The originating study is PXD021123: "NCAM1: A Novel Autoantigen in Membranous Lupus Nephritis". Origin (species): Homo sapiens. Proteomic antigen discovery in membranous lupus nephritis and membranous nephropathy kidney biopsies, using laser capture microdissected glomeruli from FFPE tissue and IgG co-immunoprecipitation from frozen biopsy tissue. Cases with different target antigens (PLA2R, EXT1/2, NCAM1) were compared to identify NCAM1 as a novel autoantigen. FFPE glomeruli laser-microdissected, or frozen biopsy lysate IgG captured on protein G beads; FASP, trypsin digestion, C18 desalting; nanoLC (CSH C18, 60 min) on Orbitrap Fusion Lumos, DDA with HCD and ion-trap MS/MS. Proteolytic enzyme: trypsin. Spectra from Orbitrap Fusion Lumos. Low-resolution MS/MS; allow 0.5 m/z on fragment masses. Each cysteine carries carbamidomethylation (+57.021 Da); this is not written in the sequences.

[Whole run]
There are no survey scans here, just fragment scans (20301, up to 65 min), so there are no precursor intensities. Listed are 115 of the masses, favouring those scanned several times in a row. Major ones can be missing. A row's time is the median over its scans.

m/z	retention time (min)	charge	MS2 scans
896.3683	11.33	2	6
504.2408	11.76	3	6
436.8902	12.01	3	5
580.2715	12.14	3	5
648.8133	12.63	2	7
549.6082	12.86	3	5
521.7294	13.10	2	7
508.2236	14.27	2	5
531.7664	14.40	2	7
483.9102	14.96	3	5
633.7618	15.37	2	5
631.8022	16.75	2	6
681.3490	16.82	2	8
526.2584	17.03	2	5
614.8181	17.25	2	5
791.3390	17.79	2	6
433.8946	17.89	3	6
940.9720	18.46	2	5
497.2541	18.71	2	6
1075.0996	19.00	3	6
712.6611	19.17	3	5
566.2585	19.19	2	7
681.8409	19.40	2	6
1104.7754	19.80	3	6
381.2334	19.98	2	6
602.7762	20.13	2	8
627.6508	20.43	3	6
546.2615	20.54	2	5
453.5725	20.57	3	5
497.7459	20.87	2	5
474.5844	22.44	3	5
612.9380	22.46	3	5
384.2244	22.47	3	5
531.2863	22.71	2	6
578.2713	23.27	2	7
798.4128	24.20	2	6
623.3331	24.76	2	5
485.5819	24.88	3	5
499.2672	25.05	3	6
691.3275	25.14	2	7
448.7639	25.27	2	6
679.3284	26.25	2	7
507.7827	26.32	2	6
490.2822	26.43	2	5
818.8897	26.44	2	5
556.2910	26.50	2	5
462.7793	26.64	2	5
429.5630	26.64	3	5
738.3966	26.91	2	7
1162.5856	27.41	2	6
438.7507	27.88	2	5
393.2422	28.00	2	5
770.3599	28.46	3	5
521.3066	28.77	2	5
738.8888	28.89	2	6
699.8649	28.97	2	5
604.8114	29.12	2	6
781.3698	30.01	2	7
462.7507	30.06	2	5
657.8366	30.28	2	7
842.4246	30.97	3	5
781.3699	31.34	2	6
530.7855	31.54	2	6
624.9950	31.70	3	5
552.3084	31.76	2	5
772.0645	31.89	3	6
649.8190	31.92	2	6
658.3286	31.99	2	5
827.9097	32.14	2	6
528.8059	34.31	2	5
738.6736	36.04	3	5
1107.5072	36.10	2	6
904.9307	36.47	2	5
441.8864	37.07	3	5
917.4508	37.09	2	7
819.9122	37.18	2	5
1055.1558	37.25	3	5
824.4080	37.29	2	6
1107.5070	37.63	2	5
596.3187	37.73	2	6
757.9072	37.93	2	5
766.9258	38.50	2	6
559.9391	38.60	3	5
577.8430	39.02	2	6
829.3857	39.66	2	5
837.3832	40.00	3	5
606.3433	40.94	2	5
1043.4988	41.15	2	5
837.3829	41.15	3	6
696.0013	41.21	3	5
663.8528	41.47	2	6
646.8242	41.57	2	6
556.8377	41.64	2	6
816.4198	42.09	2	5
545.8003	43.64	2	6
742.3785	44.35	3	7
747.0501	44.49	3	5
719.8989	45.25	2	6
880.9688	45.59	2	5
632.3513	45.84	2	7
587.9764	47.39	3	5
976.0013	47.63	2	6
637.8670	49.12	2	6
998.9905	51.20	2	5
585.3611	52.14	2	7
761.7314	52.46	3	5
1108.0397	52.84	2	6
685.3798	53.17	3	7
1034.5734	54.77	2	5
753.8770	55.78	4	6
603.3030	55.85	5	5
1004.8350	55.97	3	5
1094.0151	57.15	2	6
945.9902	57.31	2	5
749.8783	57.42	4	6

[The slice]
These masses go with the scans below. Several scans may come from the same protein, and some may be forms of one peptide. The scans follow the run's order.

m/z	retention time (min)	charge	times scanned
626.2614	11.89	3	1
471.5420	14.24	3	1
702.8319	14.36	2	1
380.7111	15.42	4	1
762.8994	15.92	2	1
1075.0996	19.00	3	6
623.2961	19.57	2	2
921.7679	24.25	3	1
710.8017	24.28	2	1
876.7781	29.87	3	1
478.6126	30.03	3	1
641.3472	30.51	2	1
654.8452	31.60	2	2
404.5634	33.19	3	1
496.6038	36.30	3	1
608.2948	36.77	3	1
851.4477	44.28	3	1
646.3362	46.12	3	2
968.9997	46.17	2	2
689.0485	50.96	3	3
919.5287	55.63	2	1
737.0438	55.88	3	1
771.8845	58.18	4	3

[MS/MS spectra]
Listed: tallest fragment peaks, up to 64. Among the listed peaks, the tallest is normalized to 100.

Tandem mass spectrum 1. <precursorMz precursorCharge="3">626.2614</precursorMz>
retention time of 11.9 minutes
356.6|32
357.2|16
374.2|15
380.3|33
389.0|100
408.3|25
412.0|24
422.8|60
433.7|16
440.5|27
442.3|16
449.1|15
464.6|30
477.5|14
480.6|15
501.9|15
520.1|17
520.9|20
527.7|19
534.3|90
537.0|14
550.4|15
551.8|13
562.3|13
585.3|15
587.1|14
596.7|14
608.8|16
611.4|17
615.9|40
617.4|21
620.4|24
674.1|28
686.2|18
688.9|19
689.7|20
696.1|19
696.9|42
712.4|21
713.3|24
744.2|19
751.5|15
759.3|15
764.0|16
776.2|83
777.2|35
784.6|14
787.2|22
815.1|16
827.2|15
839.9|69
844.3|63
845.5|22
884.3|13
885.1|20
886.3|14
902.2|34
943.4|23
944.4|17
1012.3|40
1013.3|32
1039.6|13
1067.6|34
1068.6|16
First choice: (+42.01)-M(+15.99)EEHTEAGSAPEM(+15.99)GAQK
Certainty: 0.99
Protein: Sodium/glucose cotransporter 2 (SLC5A2, P31639)
Annotation: y7++ = 389.0; b6++ = 408.3; y5+ = 550.4; b4+ = 585.3; parent-H2O+++ = 620.4; b5+ = 686.2; y7-NH3+ = 759.3; y7+ = 776.2; y7+ 13C = 777.2; b6+ = 815.1; y16++ = 844.3; b7+ = 886.3; b8+ = 943.4; b8+ 13C = 944.4

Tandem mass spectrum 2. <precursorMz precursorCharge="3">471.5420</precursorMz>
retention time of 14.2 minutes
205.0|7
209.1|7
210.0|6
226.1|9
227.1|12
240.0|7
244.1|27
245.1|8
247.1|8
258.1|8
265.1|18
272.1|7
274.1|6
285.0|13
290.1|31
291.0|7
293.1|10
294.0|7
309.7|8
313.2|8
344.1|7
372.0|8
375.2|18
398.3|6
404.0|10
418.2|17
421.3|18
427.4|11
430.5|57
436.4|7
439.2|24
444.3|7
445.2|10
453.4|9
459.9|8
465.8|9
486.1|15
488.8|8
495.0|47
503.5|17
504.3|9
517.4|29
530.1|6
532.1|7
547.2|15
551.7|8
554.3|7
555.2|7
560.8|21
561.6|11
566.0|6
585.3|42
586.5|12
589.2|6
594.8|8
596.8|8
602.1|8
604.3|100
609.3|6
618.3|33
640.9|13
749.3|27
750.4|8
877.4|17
First choice: DQYEQMAEKN(+0.98)R
Certainty: 0.99
Protein: Keratin, type I cytoskeletal 16 (KRT16, P08779) (or a close relative), a common contaminant
Annotation: b2-H2O+ = 226.1; b2+ = 244.1; y2-H2O+ = 272.1; y4++ = 274.1; y2+ = 290.1; y5++ = 309.7; y6++ = 375.2; b6++ = 398.3; y3+ = 418.2; y7++ = 439.2; parent-H2O+++ = 465.8; y4+ = 547.2; y9++ = 585.3; y5+ = 618.3; y6+ = 749.3; y6+ 13C = 750.4; y7+ = 877.4

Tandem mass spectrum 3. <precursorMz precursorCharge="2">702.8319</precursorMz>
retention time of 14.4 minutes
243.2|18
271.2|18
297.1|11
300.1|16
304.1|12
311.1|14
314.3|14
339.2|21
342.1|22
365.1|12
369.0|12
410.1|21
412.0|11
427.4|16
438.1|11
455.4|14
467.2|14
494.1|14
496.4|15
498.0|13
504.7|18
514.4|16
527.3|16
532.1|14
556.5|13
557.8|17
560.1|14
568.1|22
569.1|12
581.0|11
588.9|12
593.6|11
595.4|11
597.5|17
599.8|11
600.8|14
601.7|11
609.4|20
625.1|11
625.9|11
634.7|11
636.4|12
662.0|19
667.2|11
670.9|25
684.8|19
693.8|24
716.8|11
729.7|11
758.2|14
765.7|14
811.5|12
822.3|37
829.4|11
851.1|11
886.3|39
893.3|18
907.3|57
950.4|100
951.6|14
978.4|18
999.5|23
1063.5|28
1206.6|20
First choice: VGNALGAGDM(+15.99)EQAR
Certainty: 0.99
Protein: Multidrug and toxin extrusion protein 1 (SLC47A1, Q96FL8)
Annotation: a3+ = 243.2; b3+ = 271.2; b4+ = 342.1; a5+ = 427.4; b5+ = 455.4; parent-H2O++ = 693.8; y7+ = 822.3; y8+ = 893.3; y9+ = 950.4; y10+ = 1063.5

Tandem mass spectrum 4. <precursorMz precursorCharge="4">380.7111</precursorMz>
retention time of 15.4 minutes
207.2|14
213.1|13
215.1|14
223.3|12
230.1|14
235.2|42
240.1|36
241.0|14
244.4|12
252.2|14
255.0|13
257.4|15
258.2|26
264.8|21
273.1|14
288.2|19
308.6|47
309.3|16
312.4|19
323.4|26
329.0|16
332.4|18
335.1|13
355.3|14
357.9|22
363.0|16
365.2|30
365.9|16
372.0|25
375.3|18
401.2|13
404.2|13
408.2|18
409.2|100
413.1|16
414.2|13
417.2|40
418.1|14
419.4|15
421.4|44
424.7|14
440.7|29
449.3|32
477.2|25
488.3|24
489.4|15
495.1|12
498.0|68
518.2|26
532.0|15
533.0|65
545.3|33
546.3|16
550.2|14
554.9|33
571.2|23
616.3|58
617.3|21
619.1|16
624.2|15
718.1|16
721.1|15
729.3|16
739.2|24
First choice: QEYEQLIAKNRK
Certainty: 0.99
Protein: Keratin, type I cytoskeletal 9 (KRT9, P35527) (or a close relative), a common contaminant
Annotation: a2+ = 230.1; b2-H2O+ = 240.1; b2+ = 258.2; y5++ = 308.6; y6++ = 365.2; y3+ = 417.2; y3+ 13C = 418.1; b8++ = 488.3; y4+ = 545.3; y4+ 13C = 546.3; b4+ = 550.2; y5+ = 616.3; y5+ 13C = 617.3; y6+ = 729.3

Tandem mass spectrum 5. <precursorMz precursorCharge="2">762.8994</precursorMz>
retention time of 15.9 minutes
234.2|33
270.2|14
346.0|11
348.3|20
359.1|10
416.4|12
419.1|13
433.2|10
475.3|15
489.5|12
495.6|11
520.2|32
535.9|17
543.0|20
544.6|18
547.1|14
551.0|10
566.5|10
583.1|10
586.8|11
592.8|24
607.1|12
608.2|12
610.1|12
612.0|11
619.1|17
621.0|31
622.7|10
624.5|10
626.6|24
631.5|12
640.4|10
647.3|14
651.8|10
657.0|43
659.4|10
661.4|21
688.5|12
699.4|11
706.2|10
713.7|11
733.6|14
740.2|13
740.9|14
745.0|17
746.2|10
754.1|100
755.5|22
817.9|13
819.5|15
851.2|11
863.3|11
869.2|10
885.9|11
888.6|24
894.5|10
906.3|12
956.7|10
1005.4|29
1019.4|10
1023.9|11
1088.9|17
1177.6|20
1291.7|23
First choice: no peptide assigned

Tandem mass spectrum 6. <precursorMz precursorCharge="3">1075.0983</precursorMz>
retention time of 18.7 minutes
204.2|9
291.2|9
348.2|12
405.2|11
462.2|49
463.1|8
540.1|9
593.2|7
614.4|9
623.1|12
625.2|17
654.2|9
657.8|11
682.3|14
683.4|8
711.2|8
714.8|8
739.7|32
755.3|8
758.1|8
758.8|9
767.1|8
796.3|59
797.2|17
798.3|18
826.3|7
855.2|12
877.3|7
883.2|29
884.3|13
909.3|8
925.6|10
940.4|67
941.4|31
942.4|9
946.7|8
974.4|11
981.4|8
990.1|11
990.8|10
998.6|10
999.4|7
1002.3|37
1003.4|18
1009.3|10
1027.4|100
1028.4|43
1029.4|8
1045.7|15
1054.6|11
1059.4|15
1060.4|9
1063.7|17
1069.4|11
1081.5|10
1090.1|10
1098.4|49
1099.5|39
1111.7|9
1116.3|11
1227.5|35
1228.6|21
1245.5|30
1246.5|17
First choice: GGSGGSHGGGSGFGGESGGSYGGGEEASGSGGGYGGGSGK
Certainty: 0.99
Protein: Keratin, type I cytoskeletal 9 (KRT9, P35527) (or a close relative), a common contaminant
Annotation: y2+ = 204.2; y3+ = 291.2; y4+ = 348.2; y5+ = 405.2; y6+ = 462.2; y6+ 13C = 463.1; b7+ = 540.1; y15++ or b16-H2O++ = 614.4; y7+ = 625.2; b9+ = 654.2; y8+ = 682.3; b10+ = 711.2; b19-H2O++ = 714.8; y10+ = 796.3; y10+ 13C = 797.2; b11+ = 798.3; b12+ = 855.2; b22++ = 877.3; y11+ = 883.2; y11+ 13C = 884.3; y12+ = 940.4; y12+ 13C = 941.4; y23++ = 946.7; a13+ = 974.4; y24++ or b25-H2O++ = 990.1; b13+ = 1002.3; b13+ 13C = 1003.4; y13+ = 1027.4; y13+ 13C = 1028.4; y25++ or b26-H2O++ = 1054.6; b14+ = 1059.4; b14+ 13C = 1060.4; b26++ = 1063.7; parent-H2O+++ = 1069.4; b27-H2O++ = 1090.1; y14+ = 1098.4; y14+ 13C = 1099.5; y27++ = 1111.7; b15+ = 1116.3; y15+ = 1227.5; y15+ 13C = 1228.6; b16+ = 1245.5; b16+ 13C = 1246.5

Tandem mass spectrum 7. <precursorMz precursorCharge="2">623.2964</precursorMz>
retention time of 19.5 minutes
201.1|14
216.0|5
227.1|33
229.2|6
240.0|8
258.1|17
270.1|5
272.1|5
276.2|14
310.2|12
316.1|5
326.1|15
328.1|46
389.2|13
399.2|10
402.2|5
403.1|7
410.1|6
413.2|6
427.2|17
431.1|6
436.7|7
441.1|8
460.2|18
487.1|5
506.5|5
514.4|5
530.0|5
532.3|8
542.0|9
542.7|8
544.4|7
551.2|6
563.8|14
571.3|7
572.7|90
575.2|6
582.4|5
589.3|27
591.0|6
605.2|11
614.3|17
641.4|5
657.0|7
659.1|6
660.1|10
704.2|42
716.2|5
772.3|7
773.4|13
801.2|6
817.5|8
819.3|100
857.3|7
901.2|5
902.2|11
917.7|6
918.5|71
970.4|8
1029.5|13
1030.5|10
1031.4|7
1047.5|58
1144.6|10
First choice: TPEVDDEALEK
Certainty: 0.99
Protein: Beta-lactoglobulin (LGB, P02754, Bos taurus), a common contaminant
Annotation: y2-H2O+ = 258.1; y2+ = 276.2; b3-H2O+ = 310.2; b3+ = 328.1; y3+ = 389.2; a4+ = 399.2; b4+ = 427.2; y4+ = 460.2; y10-H2O++ = 563.8; y5-H2O+ = 571.3; y10++ = 572.7; y5+ = 589.3; parent-H2O++ = 614.3; y6+ = 704.2; y7+ = 819.3; b8+ = 857.3; y8+ = 918.5; b9+ = 970.4; y9-H2O+ = 1029.5; y9-H2O+ 13C = 1030.5; y9+ = 1047.5; y10+ = 1144.6

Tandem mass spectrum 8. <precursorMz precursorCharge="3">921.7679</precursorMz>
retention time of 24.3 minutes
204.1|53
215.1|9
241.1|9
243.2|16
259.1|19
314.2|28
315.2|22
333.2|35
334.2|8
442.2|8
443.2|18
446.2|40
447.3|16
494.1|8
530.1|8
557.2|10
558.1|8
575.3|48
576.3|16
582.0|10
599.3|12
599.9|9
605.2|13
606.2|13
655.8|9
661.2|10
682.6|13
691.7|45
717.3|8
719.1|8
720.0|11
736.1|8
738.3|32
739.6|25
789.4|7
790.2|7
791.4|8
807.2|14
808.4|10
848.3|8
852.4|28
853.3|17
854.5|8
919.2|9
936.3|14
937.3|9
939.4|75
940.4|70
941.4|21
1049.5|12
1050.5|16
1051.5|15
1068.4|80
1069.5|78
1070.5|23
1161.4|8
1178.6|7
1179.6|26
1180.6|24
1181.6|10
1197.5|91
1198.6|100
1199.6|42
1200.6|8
First choice: LEESYDM(+15.99)ESVLRNLGMTDAFELGK
Certainty: 0.80
Next best: LEESYDM(+15.99)ESVLRNLGMTDAFLEGK - 0.05
The order of two neighbouring residues is in doubt.
Protein: Serpin B6 (SERPINB6, P35237), if the peptide is right
Annotation under the best match: y2+ = 204.1; a2+ = 215.1; b2+ = 243.2; y4+ = 446.2; y4+ 13C = 447.3; b14++ = 848.3; b18++ or y10-H2O+ = 1050.5; y10+ = 1068.4

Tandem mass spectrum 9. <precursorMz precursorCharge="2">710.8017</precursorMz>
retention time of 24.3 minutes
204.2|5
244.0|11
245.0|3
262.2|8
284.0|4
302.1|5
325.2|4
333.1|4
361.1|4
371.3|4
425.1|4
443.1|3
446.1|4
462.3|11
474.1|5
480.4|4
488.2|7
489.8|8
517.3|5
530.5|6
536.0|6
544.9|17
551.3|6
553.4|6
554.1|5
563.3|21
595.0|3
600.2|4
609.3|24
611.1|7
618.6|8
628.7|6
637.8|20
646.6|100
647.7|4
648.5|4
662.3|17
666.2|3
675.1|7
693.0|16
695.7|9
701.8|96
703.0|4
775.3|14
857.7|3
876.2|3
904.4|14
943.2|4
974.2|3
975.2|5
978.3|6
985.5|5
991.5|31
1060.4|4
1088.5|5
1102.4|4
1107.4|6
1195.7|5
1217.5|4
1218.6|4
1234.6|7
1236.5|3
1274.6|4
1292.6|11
First choice: EDSKWSHSDSDK
Certainty: 0.90
Protein: Corepressor interacting with RBPJ 1 (CIR1, Q86X95)
Annotation: y2+ = 262.2; b4-NH3+ = 443.1; y5+ = 551.3; y11++ = 646.6; parent-H2O++ = 701.8; y7+ = 775.3

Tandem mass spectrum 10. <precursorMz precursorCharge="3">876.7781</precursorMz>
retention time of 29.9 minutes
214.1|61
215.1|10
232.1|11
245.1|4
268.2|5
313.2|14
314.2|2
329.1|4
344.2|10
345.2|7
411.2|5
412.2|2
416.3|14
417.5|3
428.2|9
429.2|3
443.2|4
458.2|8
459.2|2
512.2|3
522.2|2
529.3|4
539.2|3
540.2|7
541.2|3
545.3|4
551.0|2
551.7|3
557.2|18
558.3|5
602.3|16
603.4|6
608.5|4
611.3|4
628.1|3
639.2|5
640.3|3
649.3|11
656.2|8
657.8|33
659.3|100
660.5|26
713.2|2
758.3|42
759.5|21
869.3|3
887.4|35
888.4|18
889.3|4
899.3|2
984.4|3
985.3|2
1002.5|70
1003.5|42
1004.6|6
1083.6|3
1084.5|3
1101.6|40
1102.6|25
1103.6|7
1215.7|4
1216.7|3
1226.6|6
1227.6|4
First choice: no reliable match

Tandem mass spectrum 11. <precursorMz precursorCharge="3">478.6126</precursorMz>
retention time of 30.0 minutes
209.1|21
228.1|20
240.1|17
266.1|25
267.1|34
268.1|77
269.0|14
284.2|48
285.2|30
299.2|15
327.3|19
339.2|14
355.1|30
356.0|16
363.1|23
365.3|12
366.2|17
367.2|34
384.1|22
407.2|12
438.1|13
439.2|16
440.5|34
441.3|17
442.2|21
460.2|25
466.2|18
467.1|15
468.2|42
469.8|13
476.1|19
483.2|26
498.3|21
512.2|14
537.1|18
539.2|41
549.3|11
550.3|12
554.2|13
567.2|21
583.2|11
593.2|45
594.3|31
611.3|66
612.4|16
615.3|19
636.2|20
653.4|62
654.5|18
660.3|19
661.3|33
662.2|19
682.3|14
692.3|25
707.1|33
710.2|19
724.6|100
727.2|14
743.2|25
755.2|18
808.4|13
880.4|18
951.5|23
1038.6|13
First choice: NLVVKRLGYDTR
Certainty: 0.90
Protein: ATP-dependent 6-phosphofructokinase, muscle type (PFKM, P08237)
Annotation: b2+ = 228.1; a3+ = 299.2; b3+ = 327.3; y6++ = 363.1; y4+ or b5+ = 554.2; y5+ = 611.3; y5+ 13C = 612.4; y11++ = 660.3; y6+ = 724.6; y7+ = 880.4

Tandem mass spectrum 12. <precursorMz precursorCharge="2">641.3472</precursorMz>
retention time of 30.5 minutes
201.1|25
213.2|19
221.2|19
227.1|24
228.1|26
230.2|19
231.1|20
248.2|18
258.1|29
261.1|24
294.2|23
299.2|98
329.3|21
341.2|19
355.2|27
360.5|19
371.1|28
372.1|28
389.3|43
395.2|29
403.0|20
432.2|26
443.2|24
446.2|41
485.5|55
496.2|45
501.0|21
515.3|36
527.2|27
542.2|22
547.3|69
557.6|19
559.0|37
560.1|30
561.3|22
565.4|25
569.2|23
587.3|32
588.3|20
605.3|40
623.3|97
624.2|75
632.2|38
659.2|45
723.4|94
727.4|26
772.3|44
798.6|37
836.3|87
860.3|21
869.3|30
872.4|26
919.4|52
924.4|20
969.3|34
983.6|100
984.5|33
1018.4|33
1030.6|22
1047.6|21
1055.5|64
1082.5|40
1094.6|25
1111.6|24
First choice: AVQFLVQTTM(+15.99)K
Certainty: 0.99
Protein: Podocin (NPHS2, Q9NP85)
Annotation: y2+ = 294.2; b3+ = 299.2; y3+ = 395.2; b4+ = 446.2; y4+ = 496.2; b5-NH3+ = 542.2; y5+ = 624.2; parent-H2O++ = 632.2; y6+ = 723.4; y7+ = 836.3; y8+ = 983.6; y8+ 13C = 984.5; y9-NH3+ = 1094.6; y9+ = 1111.6

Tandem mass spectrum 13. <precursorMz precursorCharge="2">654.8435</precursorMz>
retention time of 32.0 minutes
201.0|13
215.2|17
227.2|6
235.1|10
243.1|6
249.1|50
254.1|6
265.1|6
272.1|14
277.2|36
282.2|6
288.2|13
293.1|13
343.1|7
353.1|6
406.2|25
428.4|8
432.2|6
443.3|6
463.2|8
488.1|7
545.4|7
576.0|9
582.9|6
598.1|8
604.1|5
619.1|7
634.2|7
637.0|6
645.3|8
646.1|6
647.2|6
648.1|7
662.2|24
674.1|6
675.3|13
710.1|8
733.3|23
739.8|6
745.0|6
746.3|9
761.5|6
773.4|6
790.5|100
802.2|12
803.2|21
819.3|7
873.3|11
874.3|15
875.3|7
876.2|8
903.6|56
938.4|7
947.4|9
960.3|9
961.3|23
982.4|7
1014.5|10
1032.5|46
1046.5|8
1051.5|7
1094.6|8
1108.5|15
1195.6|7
First choice: LYEIGAGTSE(+14.02)VR
Certainty: 0.50
Next best: LYEIGAGTSEVR(+14.02) - 0.35
The fragments leave the site open.
Protein: Isovaleryl-CoA dehydrogenase, mitochondrial (IVD, P26440)
Annotation under the best match: a2+ = 249.1; b2+ = 277.2; b3+ = 406.2; y6-NH3+ = 645.3; b6+ = 647.2; y6+ = 662.2; y7+ = 733.3; y8-NH3+ = 773.4; y8+ = 790.5; b9-H2O+ = 874.3; b9-H2O+ 13C = 875.3; y9+ = 903.6; y10-H2O+ = 1014.5; y10+ = 1032.5; y11+ = 1195.6

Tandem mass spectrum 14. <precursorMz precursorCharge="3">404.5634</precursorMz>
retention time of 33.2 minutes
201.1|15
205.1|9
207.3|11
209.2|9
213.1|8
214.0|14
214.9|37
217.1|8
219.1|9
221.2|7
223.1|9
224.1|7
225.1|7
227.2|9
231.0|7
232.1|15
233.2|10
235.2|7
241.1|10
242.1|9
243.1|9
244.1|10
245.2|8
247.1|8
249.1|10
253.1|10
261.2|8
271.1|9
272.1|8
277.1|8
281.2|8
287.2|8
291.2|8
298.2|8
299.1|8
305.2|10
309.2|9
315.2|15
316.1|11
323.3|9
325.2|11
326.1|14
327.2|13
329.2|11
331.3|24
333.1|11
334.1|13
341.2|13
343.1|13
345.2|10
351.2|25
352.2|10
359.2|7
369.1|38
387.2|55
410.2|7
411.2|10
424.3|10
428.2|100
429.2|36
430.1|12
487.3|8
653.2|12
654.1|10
First choice: (-17.03)-QKTSLLASGAPR
Certainty: 0.80
Next best: something else - 0.20
Protein: Integrin alpha-L (ITGAL, P20701), if the peptide is right
Annotation: b4++ = 214.9; b3+ = 341.2; y3+ = 343.1; b4-H2O+ = 410.2; b4+ = 428.2; b4+ 13C = 429.2; y5+ = 487.3

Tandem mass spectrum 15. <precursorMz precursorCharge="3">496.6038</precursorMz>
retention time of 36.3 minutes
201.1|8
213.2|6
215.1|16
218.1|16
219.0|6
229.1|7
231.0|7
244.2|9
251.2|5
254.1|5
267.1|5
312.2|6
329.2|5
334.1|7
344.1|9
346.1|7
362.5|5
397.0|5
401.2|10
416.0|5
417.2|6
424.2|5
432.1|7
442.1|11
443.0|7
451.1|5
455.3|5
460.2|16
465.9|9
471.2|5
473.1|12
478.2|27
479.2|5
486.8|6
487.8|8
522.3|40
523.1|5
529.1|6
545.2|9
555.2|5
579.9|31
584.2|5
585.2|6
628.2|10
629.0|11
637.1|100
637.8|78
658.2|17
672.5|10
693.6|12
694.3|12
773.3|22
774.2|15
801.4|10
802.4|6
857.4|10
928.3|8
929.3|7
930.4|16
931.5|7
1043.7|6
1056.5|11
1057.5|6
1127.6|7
First choice: no confident match

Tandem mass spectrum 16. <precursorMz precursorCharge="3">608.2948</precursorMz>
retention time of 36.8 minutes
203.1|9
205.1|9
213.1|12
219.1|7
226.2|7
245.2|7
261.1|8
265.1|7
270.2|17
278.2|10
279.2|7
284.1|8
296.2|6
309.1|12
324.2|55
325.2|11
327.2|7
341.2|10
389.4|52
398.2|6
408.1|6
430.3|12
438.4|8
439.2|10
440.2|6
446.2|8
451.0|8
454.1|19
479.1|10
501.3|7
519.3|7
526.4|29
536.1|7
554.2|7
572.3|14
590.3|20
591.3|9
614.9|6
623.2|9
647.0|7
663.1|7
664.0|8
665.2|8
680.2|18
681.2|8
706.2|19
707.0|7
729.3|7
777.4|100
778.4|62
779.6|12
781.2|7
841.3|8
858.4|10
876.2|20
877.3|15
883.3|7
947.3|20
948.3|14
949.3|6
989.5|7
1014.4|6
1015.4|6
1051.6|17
First choice: unidentified

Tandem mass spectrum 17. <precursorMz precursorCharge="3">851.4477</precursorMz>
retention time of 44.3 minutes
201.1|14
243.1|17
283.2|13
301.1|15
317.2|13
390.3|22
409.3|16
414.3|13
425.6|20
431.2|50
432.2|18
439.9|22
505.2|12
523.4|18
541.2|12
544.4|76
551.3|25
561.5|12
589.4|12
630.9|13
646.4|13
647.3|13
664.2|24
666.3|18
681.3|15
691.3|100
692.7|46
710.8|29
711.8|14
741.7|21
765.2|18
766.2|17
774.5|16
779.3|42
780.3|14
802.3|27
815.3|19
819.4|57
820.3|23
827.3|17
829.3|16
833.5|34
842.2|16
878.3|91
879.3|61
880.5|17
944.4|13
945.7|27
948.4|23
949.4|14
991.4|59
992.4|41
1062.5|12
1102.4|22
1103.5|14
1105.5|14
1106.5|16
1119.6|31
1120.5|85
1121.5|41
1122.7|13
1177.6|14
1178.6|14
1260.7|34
First choice: EILLSNAHIPSVASEIVENM(+15.99)LEK
Certainty: 0.80
Next best: something else - 0.20
Protein: Fibrous sheath-interacting protein 2 (FSIP2, Q5CZC0), if the peptide is right
Annotation: b2+ = 243.1; y6++ = 390.3; b8++ or y7++ = 439.9; y6+ = 779.3; y6+ 13C = 780.3; y7+ or b8+ = 878.3; y8+ = 991.4; y8+ 13C = 992.4; y9-H2O+ = 1102.4; y9-H2O+ 13C = 1103.5; y9+ = 1120.5; y9+ 13C = 1121.5

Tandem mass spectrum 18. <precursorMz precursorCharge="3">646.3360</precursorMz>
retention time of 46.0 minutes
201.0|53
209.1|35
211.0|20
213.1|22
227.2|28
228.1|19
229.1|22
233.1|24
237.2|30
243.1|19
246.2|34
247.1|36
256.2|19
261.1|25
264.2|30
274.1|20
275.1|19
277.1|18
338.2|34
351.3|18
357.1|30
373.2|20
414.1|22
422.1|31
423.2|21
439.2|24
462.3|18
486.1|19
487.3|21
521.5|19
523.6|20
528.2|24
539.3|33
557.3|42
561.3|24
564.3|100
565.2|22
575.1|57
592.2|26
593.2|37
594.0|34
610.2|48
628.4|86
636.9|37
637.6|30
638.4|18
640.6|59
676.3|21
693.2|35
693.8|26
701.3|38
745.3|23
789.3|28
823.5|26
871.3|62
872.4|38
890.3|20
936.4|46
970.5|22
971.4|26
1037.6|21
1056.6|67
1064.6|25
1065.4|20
First choice: QYFLLSSQVGLHPEYR
Certainty: 0.99
Protein: Exostosin-2 (EXT2, Q93063)
Annotation: a2+ = 264.2; b2-H2O+ = 274.1; y2+ = 338.2; y5++ = 351.3; b3+ = 439.2; y8++ = 486.1; y4+ = 564.3; y4+ 13C = 565.2; y10++ = 593.2; y11++ = 636.9; parent-H2O+++ = 640.6; y12++ = 693.2; y5+ = 701.3; y14++ = 823.5; y7+ = 871.3; y7+ 13C = 872.4; y8+ = 970.5

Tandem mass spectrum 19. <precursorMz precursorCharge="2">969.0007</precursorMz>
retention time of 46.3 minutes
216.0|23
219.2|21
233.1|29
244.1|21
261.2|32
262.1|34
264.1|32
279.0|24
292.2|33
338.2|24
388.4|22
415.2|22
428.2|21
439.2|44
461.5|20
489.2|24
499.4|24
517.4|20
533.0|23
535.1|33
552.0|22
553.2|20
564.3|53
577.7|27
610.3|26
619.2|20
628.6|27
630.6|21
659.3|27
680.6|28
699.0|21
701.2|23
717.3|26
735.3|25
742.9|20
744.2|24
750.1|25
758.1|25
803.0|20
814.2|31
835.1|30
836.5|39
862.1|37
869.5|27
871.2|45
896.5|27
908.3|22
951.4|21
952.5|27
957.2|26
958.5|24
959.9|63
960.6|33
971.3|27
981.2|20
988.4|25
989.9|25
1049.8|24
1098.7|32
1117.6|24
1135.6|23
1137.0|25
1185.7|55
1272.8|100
Same neutral mass as scan 18, at another charge and at about the same time. Shared peaks include scan 18's b3+, y2+, y4+, y5+ and y7+.
First choice: QYFLLSSQVGLHPEYR
Certainty: 0.99
Protein: Exostosin-2 (EXT2, Q93063)
Annotation: a2+ = 264.1; b2+ = 292.2; y2+ = 338.2; b3+ = 439.2; y4+ = 564.3; y5+ = 701.2; b6-NH3+ = 735.3; y13++ = 750.1; y6+ = 814.2; y7+ = 871.2; y8-H2O+ = 952.5; parent-H2O++ = 959.9; y9+ = 1098.7; y10+ = 1185.7; y11+ = 1272.8

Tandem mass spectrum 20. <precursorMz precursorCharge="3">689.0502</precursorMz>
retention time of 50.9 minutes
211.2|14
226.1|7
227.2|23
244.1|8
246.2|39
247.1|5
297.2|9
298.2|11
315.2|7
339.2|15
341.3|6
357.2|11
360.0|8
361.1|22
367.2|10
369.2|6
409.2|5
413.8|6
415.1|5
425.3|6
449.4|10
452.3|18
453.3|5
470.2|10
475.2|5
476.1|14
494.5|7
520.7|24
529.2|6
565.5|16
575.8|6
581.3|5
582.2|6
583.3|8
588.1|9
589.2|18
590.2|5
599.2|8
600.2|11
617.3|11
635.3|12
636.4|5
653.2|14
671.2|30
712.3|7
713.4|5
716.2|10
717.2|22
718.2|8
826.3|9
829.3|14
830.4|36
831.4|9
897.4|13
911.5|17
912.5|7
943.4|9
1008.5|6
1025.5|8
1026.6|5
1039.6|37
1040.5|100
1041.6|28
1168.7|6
First choice: IIAATIENAQPILQIDNAR at M+1
Certainty: 0.90
Protein: Keratin, type I cytoskeletal 16 (KRT16, P08779) (or a close relative), a common contaminant
Annotation: b2+ = 227.2; y2+ = 246.2; b3+ = 298.2; a4+ = 341.3; b4+ = 369.2; y7++ = 415.1; b9++ = 449.4; b5-H2O+ = 452.3; b5-H2O+ 13C = 453.3; b5+ = 470.2; y4+ = 475.2; y9++ = 520.7; b6+ = 583.3; b7+ = 712.3; y6+ = 716.2; y7+ = 829.3; b9+ = 897.4; b10+ = 1025.5; b10+ 13C = 1026.6; y9+ = 1039.6

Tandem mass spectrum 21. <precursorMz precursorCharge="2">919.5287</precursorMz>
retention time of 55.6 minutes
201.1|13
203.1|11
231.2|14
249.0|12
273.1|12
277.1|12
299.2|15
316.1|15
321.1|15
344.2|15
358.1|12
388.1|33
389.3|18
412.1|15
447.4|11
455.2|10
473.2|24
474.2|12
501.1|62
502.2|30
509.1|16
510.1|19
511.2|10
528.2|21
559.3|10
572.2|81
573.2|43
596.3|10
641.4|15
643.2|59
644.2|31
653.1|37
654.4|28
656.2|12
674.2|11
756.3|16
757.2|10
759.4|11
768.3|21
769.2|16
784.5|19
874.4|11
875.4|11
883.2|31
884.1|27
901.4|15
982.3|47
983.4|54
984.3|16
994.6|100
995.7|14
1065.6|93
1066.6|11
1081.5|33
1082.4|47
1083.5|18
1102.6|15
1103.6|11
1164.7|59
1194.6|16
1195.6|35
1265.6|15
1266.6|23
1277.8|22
First choice: DSIR(+14.02)SGGPVVVLVQLER
Certainty: 0.50
Next best: something else - 0.50
Protein: U5 small nuclear ribonucleoprotein 200 kDa helicase (SNRNP200, O75643), if the peptide is right
Annotation: b3+ = 316.1; y4-NH3+ or y9++ = 528.2; a8+ = 756.3; b9+ = 883.2; b10+ = 982.3; b11+ = 1081.5; b12+ = 1194.6; y12+ = 1265.6

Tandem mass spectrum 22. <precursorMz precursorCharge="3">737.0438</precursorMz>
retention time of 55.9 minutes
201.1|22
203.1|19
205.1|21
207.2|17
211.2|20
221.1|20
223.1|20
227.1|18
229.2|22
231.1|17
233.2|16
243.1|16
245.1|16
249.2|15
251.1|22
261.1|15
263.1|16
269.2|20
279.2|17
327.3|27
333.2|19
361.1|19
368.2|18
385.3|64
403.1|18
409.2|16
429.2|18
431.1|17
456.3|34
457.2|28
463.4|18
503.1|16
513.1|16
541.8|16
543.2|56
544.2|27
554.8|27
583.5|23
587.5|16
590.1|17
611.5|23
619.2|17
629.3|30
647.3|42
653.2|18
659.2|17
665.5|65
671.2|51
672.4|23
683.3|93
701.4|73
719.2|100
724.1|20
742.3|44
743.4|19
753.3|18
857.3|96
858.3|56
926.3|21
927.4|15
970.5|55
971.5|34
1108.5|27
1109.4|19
First choice: YSLAM(+15.99)AASDISLLDAQSAPLR
Certainty: 0.99
Protein: Beta-lactoglobulin (LGB, P02754, Bos taurus), a common contaminant
Annotation: b2+ = 251.1; y3-NH3+ = 368.2; y3+ = 385.3; y8++ = 429.2; y4+ = 456.3; y5+ = 543.2; y5+ 13C = 544.2; b11-H2O++ = 554.8; b6+ = 653.2; y6+ = 671.2; y6+ 13C = 672.4; y7+ = 742.3; y8+ = 857.3; y8+ 13C = 858.3; b9+ = 926.3; b9+ 13C = 927.4; y9+ = 970.5; y9+ 13C = 971.5

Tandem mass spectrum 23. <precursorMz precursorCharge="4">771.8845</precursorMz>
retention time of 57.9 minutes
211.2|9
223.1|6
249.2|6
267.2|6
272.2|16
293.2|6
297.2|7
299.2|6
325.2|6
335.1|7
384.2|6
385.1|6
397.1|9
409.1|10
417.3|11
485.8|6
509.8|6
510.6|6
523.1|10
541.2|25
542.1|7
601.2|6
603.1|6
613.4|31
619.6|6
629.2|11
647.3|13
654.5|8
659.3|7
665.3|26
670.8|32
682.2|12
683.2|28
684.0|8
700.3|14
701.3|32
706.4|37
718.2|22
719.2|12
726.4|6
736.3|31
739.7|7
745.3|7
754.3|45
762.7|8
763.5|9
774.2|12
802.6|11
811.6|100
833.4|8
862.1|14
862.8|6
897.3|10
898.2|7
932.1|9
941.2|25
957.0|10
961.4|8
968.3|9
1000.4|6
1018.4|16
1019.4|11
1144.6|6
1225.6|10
First choice: ASSYSPAVAASSAPATHTSYSEGPAAPAPKPR
Certainty: 0.90
Protein: LIM domain-binding protein 3 (LDB3, O75112)
Annotation: y2+ = 272.2; b4+ = 409.1; y18+++ = 613.4; y6-H2O+ = 647.3; y6+ = 665.3; y13++ = 670.8; b16-H2O++ = 701.3; y7-H2O+ = 718.2; y7-H2O+ 13C = 719.2; y7+ = 736.3; b8+ = 763.5; y16++ = 833.4; y10+ = 961.4; y19++ = 968.3

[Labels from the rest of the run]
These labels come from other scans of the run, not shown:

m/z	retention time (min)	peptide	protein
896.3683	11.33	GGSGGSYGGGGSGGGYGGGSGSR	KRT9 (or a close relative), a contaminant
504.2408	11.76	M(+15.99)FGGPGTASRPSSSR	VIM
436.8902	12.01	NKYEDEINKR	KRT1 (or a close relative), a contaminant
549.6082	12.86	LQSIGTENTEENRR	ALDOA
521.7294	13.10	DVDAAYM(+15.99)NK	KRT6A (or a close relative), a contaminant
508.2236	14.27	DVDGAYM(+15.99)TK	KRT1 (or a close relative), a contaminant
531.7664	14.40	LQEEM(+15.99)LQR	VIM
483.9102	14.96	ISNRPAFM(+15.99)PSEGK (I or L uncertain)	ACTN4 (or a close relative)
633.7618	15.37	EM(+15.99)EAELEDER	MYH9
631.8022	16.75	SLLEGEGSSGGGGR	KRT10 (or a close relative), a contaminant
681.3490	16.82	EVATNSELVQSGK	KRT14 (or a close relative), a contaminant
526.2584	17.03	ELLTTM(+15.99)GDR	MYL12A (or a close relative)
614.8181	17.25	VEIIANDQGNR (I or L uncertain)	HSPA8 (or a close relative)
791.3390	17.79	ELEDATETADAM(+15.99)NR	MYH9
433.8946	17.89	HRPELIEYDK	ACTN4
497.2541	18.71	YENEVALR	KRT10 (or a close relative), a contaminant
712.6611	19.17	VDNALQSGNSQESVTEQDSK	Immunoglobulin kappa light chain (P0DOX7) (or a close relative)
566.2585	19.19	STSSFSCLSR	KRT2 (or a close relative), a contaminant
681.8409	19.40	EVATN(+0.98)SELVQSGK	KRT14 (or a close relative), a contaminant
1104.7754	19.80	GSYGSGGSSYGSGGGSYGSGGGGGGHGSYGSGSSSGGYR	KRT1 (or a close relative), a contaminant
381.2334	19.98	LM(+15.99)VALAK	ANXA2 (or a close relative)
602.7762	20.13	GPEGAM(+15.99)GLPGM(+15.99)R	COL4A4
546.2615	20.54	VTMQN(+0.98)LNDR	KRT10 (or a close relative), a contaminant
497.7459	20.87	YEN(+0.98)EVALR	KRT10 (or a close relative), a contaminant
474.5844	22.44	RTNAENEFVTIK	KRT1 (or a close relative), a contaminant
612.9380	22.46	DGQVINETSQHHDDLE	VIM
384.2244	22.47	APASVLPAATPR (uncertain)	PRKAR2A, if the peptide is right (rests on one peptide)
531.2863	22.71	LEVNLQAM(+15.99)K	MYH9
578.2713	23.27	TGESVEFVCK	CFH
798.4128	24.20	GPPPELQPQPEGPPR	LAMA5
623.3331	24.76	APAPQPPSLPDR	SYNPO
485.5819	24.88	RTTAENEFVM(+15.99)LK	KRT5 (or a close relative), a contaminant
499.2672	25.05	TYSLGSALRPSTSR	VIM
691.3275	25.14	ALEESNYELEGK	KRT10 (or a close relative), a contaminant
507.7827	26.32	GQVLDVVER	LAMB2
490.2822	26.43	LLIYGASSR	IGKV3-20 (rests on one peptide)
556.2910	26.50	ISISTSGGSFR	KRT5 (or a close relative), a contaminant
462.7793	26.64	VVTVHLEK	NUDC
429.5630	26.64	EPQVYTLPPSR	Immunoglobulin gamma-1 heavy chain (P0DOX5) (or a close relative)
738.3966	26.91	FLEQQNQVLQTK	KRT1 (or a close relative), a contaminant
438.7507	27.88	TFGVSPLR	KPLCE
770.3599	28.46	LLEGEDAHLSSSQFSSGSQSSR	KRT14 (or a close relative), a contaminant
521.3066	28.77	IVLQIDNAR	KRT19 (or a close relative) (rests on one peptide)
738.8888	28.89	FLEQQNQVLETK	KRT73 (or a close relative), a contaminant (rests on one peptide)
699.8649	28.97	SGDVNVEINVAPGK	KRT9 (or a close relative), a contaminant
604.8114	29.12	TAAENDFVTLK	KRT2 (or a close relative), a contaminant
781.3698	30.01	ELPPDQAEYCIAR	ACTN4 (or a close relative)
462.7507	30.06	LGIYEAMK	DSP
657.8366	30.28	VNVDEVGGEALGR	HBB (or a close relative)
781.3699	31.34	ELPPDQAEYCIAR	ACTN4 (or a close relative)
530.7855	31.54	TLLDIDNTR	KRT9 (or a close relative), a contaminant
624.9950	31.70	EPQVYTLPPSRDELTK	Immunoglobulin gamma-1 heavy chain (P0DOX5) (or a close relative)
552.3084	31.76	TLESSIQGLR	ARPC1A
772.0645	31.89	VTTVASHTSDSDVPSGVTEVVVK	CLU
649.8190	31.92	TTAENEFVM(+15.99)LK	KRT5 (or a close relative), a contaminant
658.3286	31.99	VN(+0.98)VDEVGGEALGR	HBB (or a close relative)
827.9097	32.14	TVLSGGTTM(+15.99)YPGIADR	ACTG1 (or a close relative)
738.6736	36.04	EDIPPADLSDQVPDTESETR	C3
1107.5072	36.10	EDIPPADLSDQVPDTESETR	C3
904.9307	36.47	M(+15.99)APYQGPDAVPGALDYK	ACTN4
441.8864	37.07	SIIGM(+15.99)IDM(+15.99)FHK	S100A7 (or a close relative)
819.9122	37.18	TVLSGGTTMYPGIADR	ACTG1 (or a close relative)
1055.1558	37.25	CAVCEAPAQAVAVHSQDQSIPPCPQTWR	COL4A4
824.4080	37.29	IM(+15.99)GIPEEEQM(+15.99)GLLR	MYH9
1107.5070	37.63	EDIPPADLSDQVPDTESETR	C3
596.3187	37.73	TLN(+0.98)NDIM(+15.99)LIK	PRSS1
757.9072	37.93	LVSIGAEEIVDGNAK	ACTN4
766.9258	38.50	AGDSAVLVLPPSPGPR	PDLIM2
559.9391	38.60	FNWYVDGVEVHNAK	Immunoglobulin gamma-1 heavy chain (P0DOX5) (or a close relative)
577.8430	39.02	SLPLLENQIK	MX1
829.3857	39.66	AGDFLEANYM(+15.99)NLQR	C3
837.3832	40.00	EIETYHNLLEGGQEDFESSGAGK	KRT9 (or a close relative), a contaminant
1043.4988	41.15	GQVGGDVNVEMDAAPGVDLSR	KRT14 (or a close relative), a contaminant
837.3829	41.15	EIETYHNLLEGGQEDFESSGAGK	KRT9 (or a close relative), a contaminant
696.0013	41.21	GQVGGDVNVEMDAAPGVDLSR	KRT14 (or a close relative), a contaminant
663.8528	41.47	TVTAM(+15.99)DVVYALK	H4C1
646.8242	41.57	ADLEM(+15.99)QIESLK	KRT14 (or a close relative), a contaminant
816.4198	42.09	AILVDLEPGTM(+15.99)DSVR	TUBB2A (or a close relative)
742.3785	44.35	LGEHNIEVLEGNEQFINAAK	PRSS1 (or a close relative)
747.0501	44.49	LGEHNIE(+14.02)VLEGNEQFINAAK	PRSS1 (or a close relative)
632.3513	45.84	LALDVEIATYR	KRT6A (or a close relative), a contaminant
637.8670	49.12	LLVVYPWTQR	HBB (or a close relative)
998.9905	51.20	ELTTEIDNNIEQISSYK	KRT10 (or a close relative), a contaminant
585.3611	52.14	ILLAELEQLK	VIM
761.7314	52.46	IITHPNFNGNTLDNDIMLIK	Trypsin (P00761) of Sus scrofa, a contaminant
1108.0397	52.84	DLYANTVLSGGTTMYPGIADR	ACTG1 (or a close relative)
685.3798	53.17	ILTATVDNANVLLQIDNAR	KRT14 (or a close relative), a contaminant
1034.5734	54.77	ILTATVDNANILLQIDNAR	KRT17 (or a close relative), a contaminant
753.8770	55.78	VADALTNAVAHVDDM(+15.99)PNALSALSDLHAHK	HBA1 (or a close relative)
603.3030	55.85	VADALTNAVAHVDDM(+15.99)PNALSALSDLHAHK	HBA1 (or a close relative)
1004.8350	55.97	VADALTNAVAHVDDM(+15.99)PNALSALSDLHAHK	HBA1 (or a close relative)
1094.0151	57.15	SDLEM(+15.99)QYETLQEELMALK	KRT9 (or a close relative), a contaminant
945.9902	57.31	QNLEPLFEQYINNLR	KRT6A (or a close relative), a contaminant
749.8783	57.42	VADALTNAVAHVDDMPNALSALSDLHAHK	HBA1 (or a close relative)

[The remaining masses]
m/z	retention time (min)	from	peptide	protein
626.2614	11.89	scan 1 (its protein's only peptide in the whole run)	(+42.01)-M(+15.99)EEHTEAGSAPEM(+15.99)GAQK	SLC5A2 (rests on one peptide)
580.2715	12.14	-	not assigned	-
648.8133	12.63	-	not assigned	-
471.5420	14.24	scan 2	DQYEQMAEKN(+0.98)R	KRT16 (or a close relative), a contaminant
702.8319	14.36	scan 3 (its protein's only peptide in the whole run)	VGNALGAGDM(+15.99)EQAR	SLC47A1 (rests on one peptide)
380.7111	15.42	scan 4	QEYEQLIAKNRK	KRT9 (or a close relative), a contaminant
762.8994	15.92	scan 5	not assigned	-
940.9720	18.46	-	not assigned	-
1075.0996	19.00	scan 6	GGSGGSHGGGSGFGGESGGSYGGGEEASGSGGGYGGGSGK	KRT9 (or a close relative), a contaminant
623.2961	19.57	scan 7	TPEVDDEALEK	LGB of Bos taurus, a contaminant
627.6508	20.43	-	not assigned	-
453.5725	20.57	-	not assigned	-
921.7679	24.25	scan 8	LEESYDM(+15.99)ESVLRNLGMTDAFELGK (uncertain)	SERPINB6, if the peptide is right
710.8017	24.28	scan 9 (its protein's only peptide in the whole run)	EDSKWSHSDSDK	CIR1 (rests on one peptide)
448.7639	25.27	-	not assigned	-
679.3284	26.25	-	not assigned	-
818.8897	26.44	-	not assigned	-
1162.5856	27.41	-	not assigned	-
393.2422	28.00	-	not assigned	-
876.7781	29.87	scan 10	not assigned	-
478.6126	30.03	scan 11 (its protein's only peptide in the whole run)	NLVVKRLGYDTR	PFKM (rests on one peptide)
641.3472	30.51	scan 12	AVQFLVQTTM(+15.99)K	NPHS2
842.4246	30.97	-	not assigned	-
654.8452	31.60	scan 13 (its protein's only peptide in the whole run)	LYEIGAGTSE(+14.02)VR (site uncertain)	IVD (rests on one peptide)
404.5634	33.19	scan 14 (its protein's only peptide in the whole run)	(-17.03)-QKTSLLASGAPR (uncertain)	ITGAL, if the peptide is right (rests on one peptide)
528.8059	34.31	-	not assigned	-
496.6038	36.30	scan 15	not assigned	-
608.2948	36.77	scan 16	not assigned	-
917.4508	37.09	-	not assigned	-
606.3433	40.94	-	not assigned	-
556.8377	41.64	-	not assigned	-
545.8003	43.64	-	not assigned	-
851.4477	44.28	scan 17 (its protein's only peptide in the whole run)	EILLSNAHIPSVASEIVENM(+15.99)LEK (uncertain)	FSIP2, if the peptide is right (rests on one peptide)
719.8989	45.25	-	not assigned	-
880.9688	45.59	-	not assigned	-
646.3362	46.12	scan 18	QYFLLSSQVGLHPEYR	EXT2
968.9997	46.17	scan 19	QYFLLSSQVGLHPEYR	EXT2
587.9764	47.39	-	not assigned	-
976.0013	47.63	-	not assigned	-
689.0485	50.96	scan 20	IIAATIENAQPILQIDNAR at M+1	KRT16 (or a close relative), a contaminant
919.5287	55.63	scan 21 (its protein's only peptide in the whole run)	DSIR(+14.02)SGGPVVVLVQLER (uncertain)	SNRNP200, if the peptide is right (rests on one peptide)
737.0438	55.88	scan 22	YSLAM(+15.99)AASDISLLDAQSAPLR	LGB of Bos taurus, a contaminant
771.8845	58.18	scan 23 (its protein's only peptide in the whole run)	ASSYSPAVAASSAPATHTSYSEGPAAPAPKPR	LDB3 (rests on one peptide)

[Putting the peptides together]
- Scans 2 and 20: 2 peptides of Keratin, type I cytoskeletal 16 (KRT16, P08779), a common contaminant. These scans cover residues 178-196 and 291-301 of its 473 residues.
- Scans 4 and 6: 2 peptides of Keratin, type I cytoskeletal 9 (KRT9, P35527), a common contaminant. These scans cover residues 328-339 and 580-619 of its 623 residues.
- Scans 7 and 22: 2 peptides of Beta-lactoglobulin (LGB, P02754, Bos taurus), a common contaminant. These scans cover residues 36-56 and 141-151 of its 178 residues.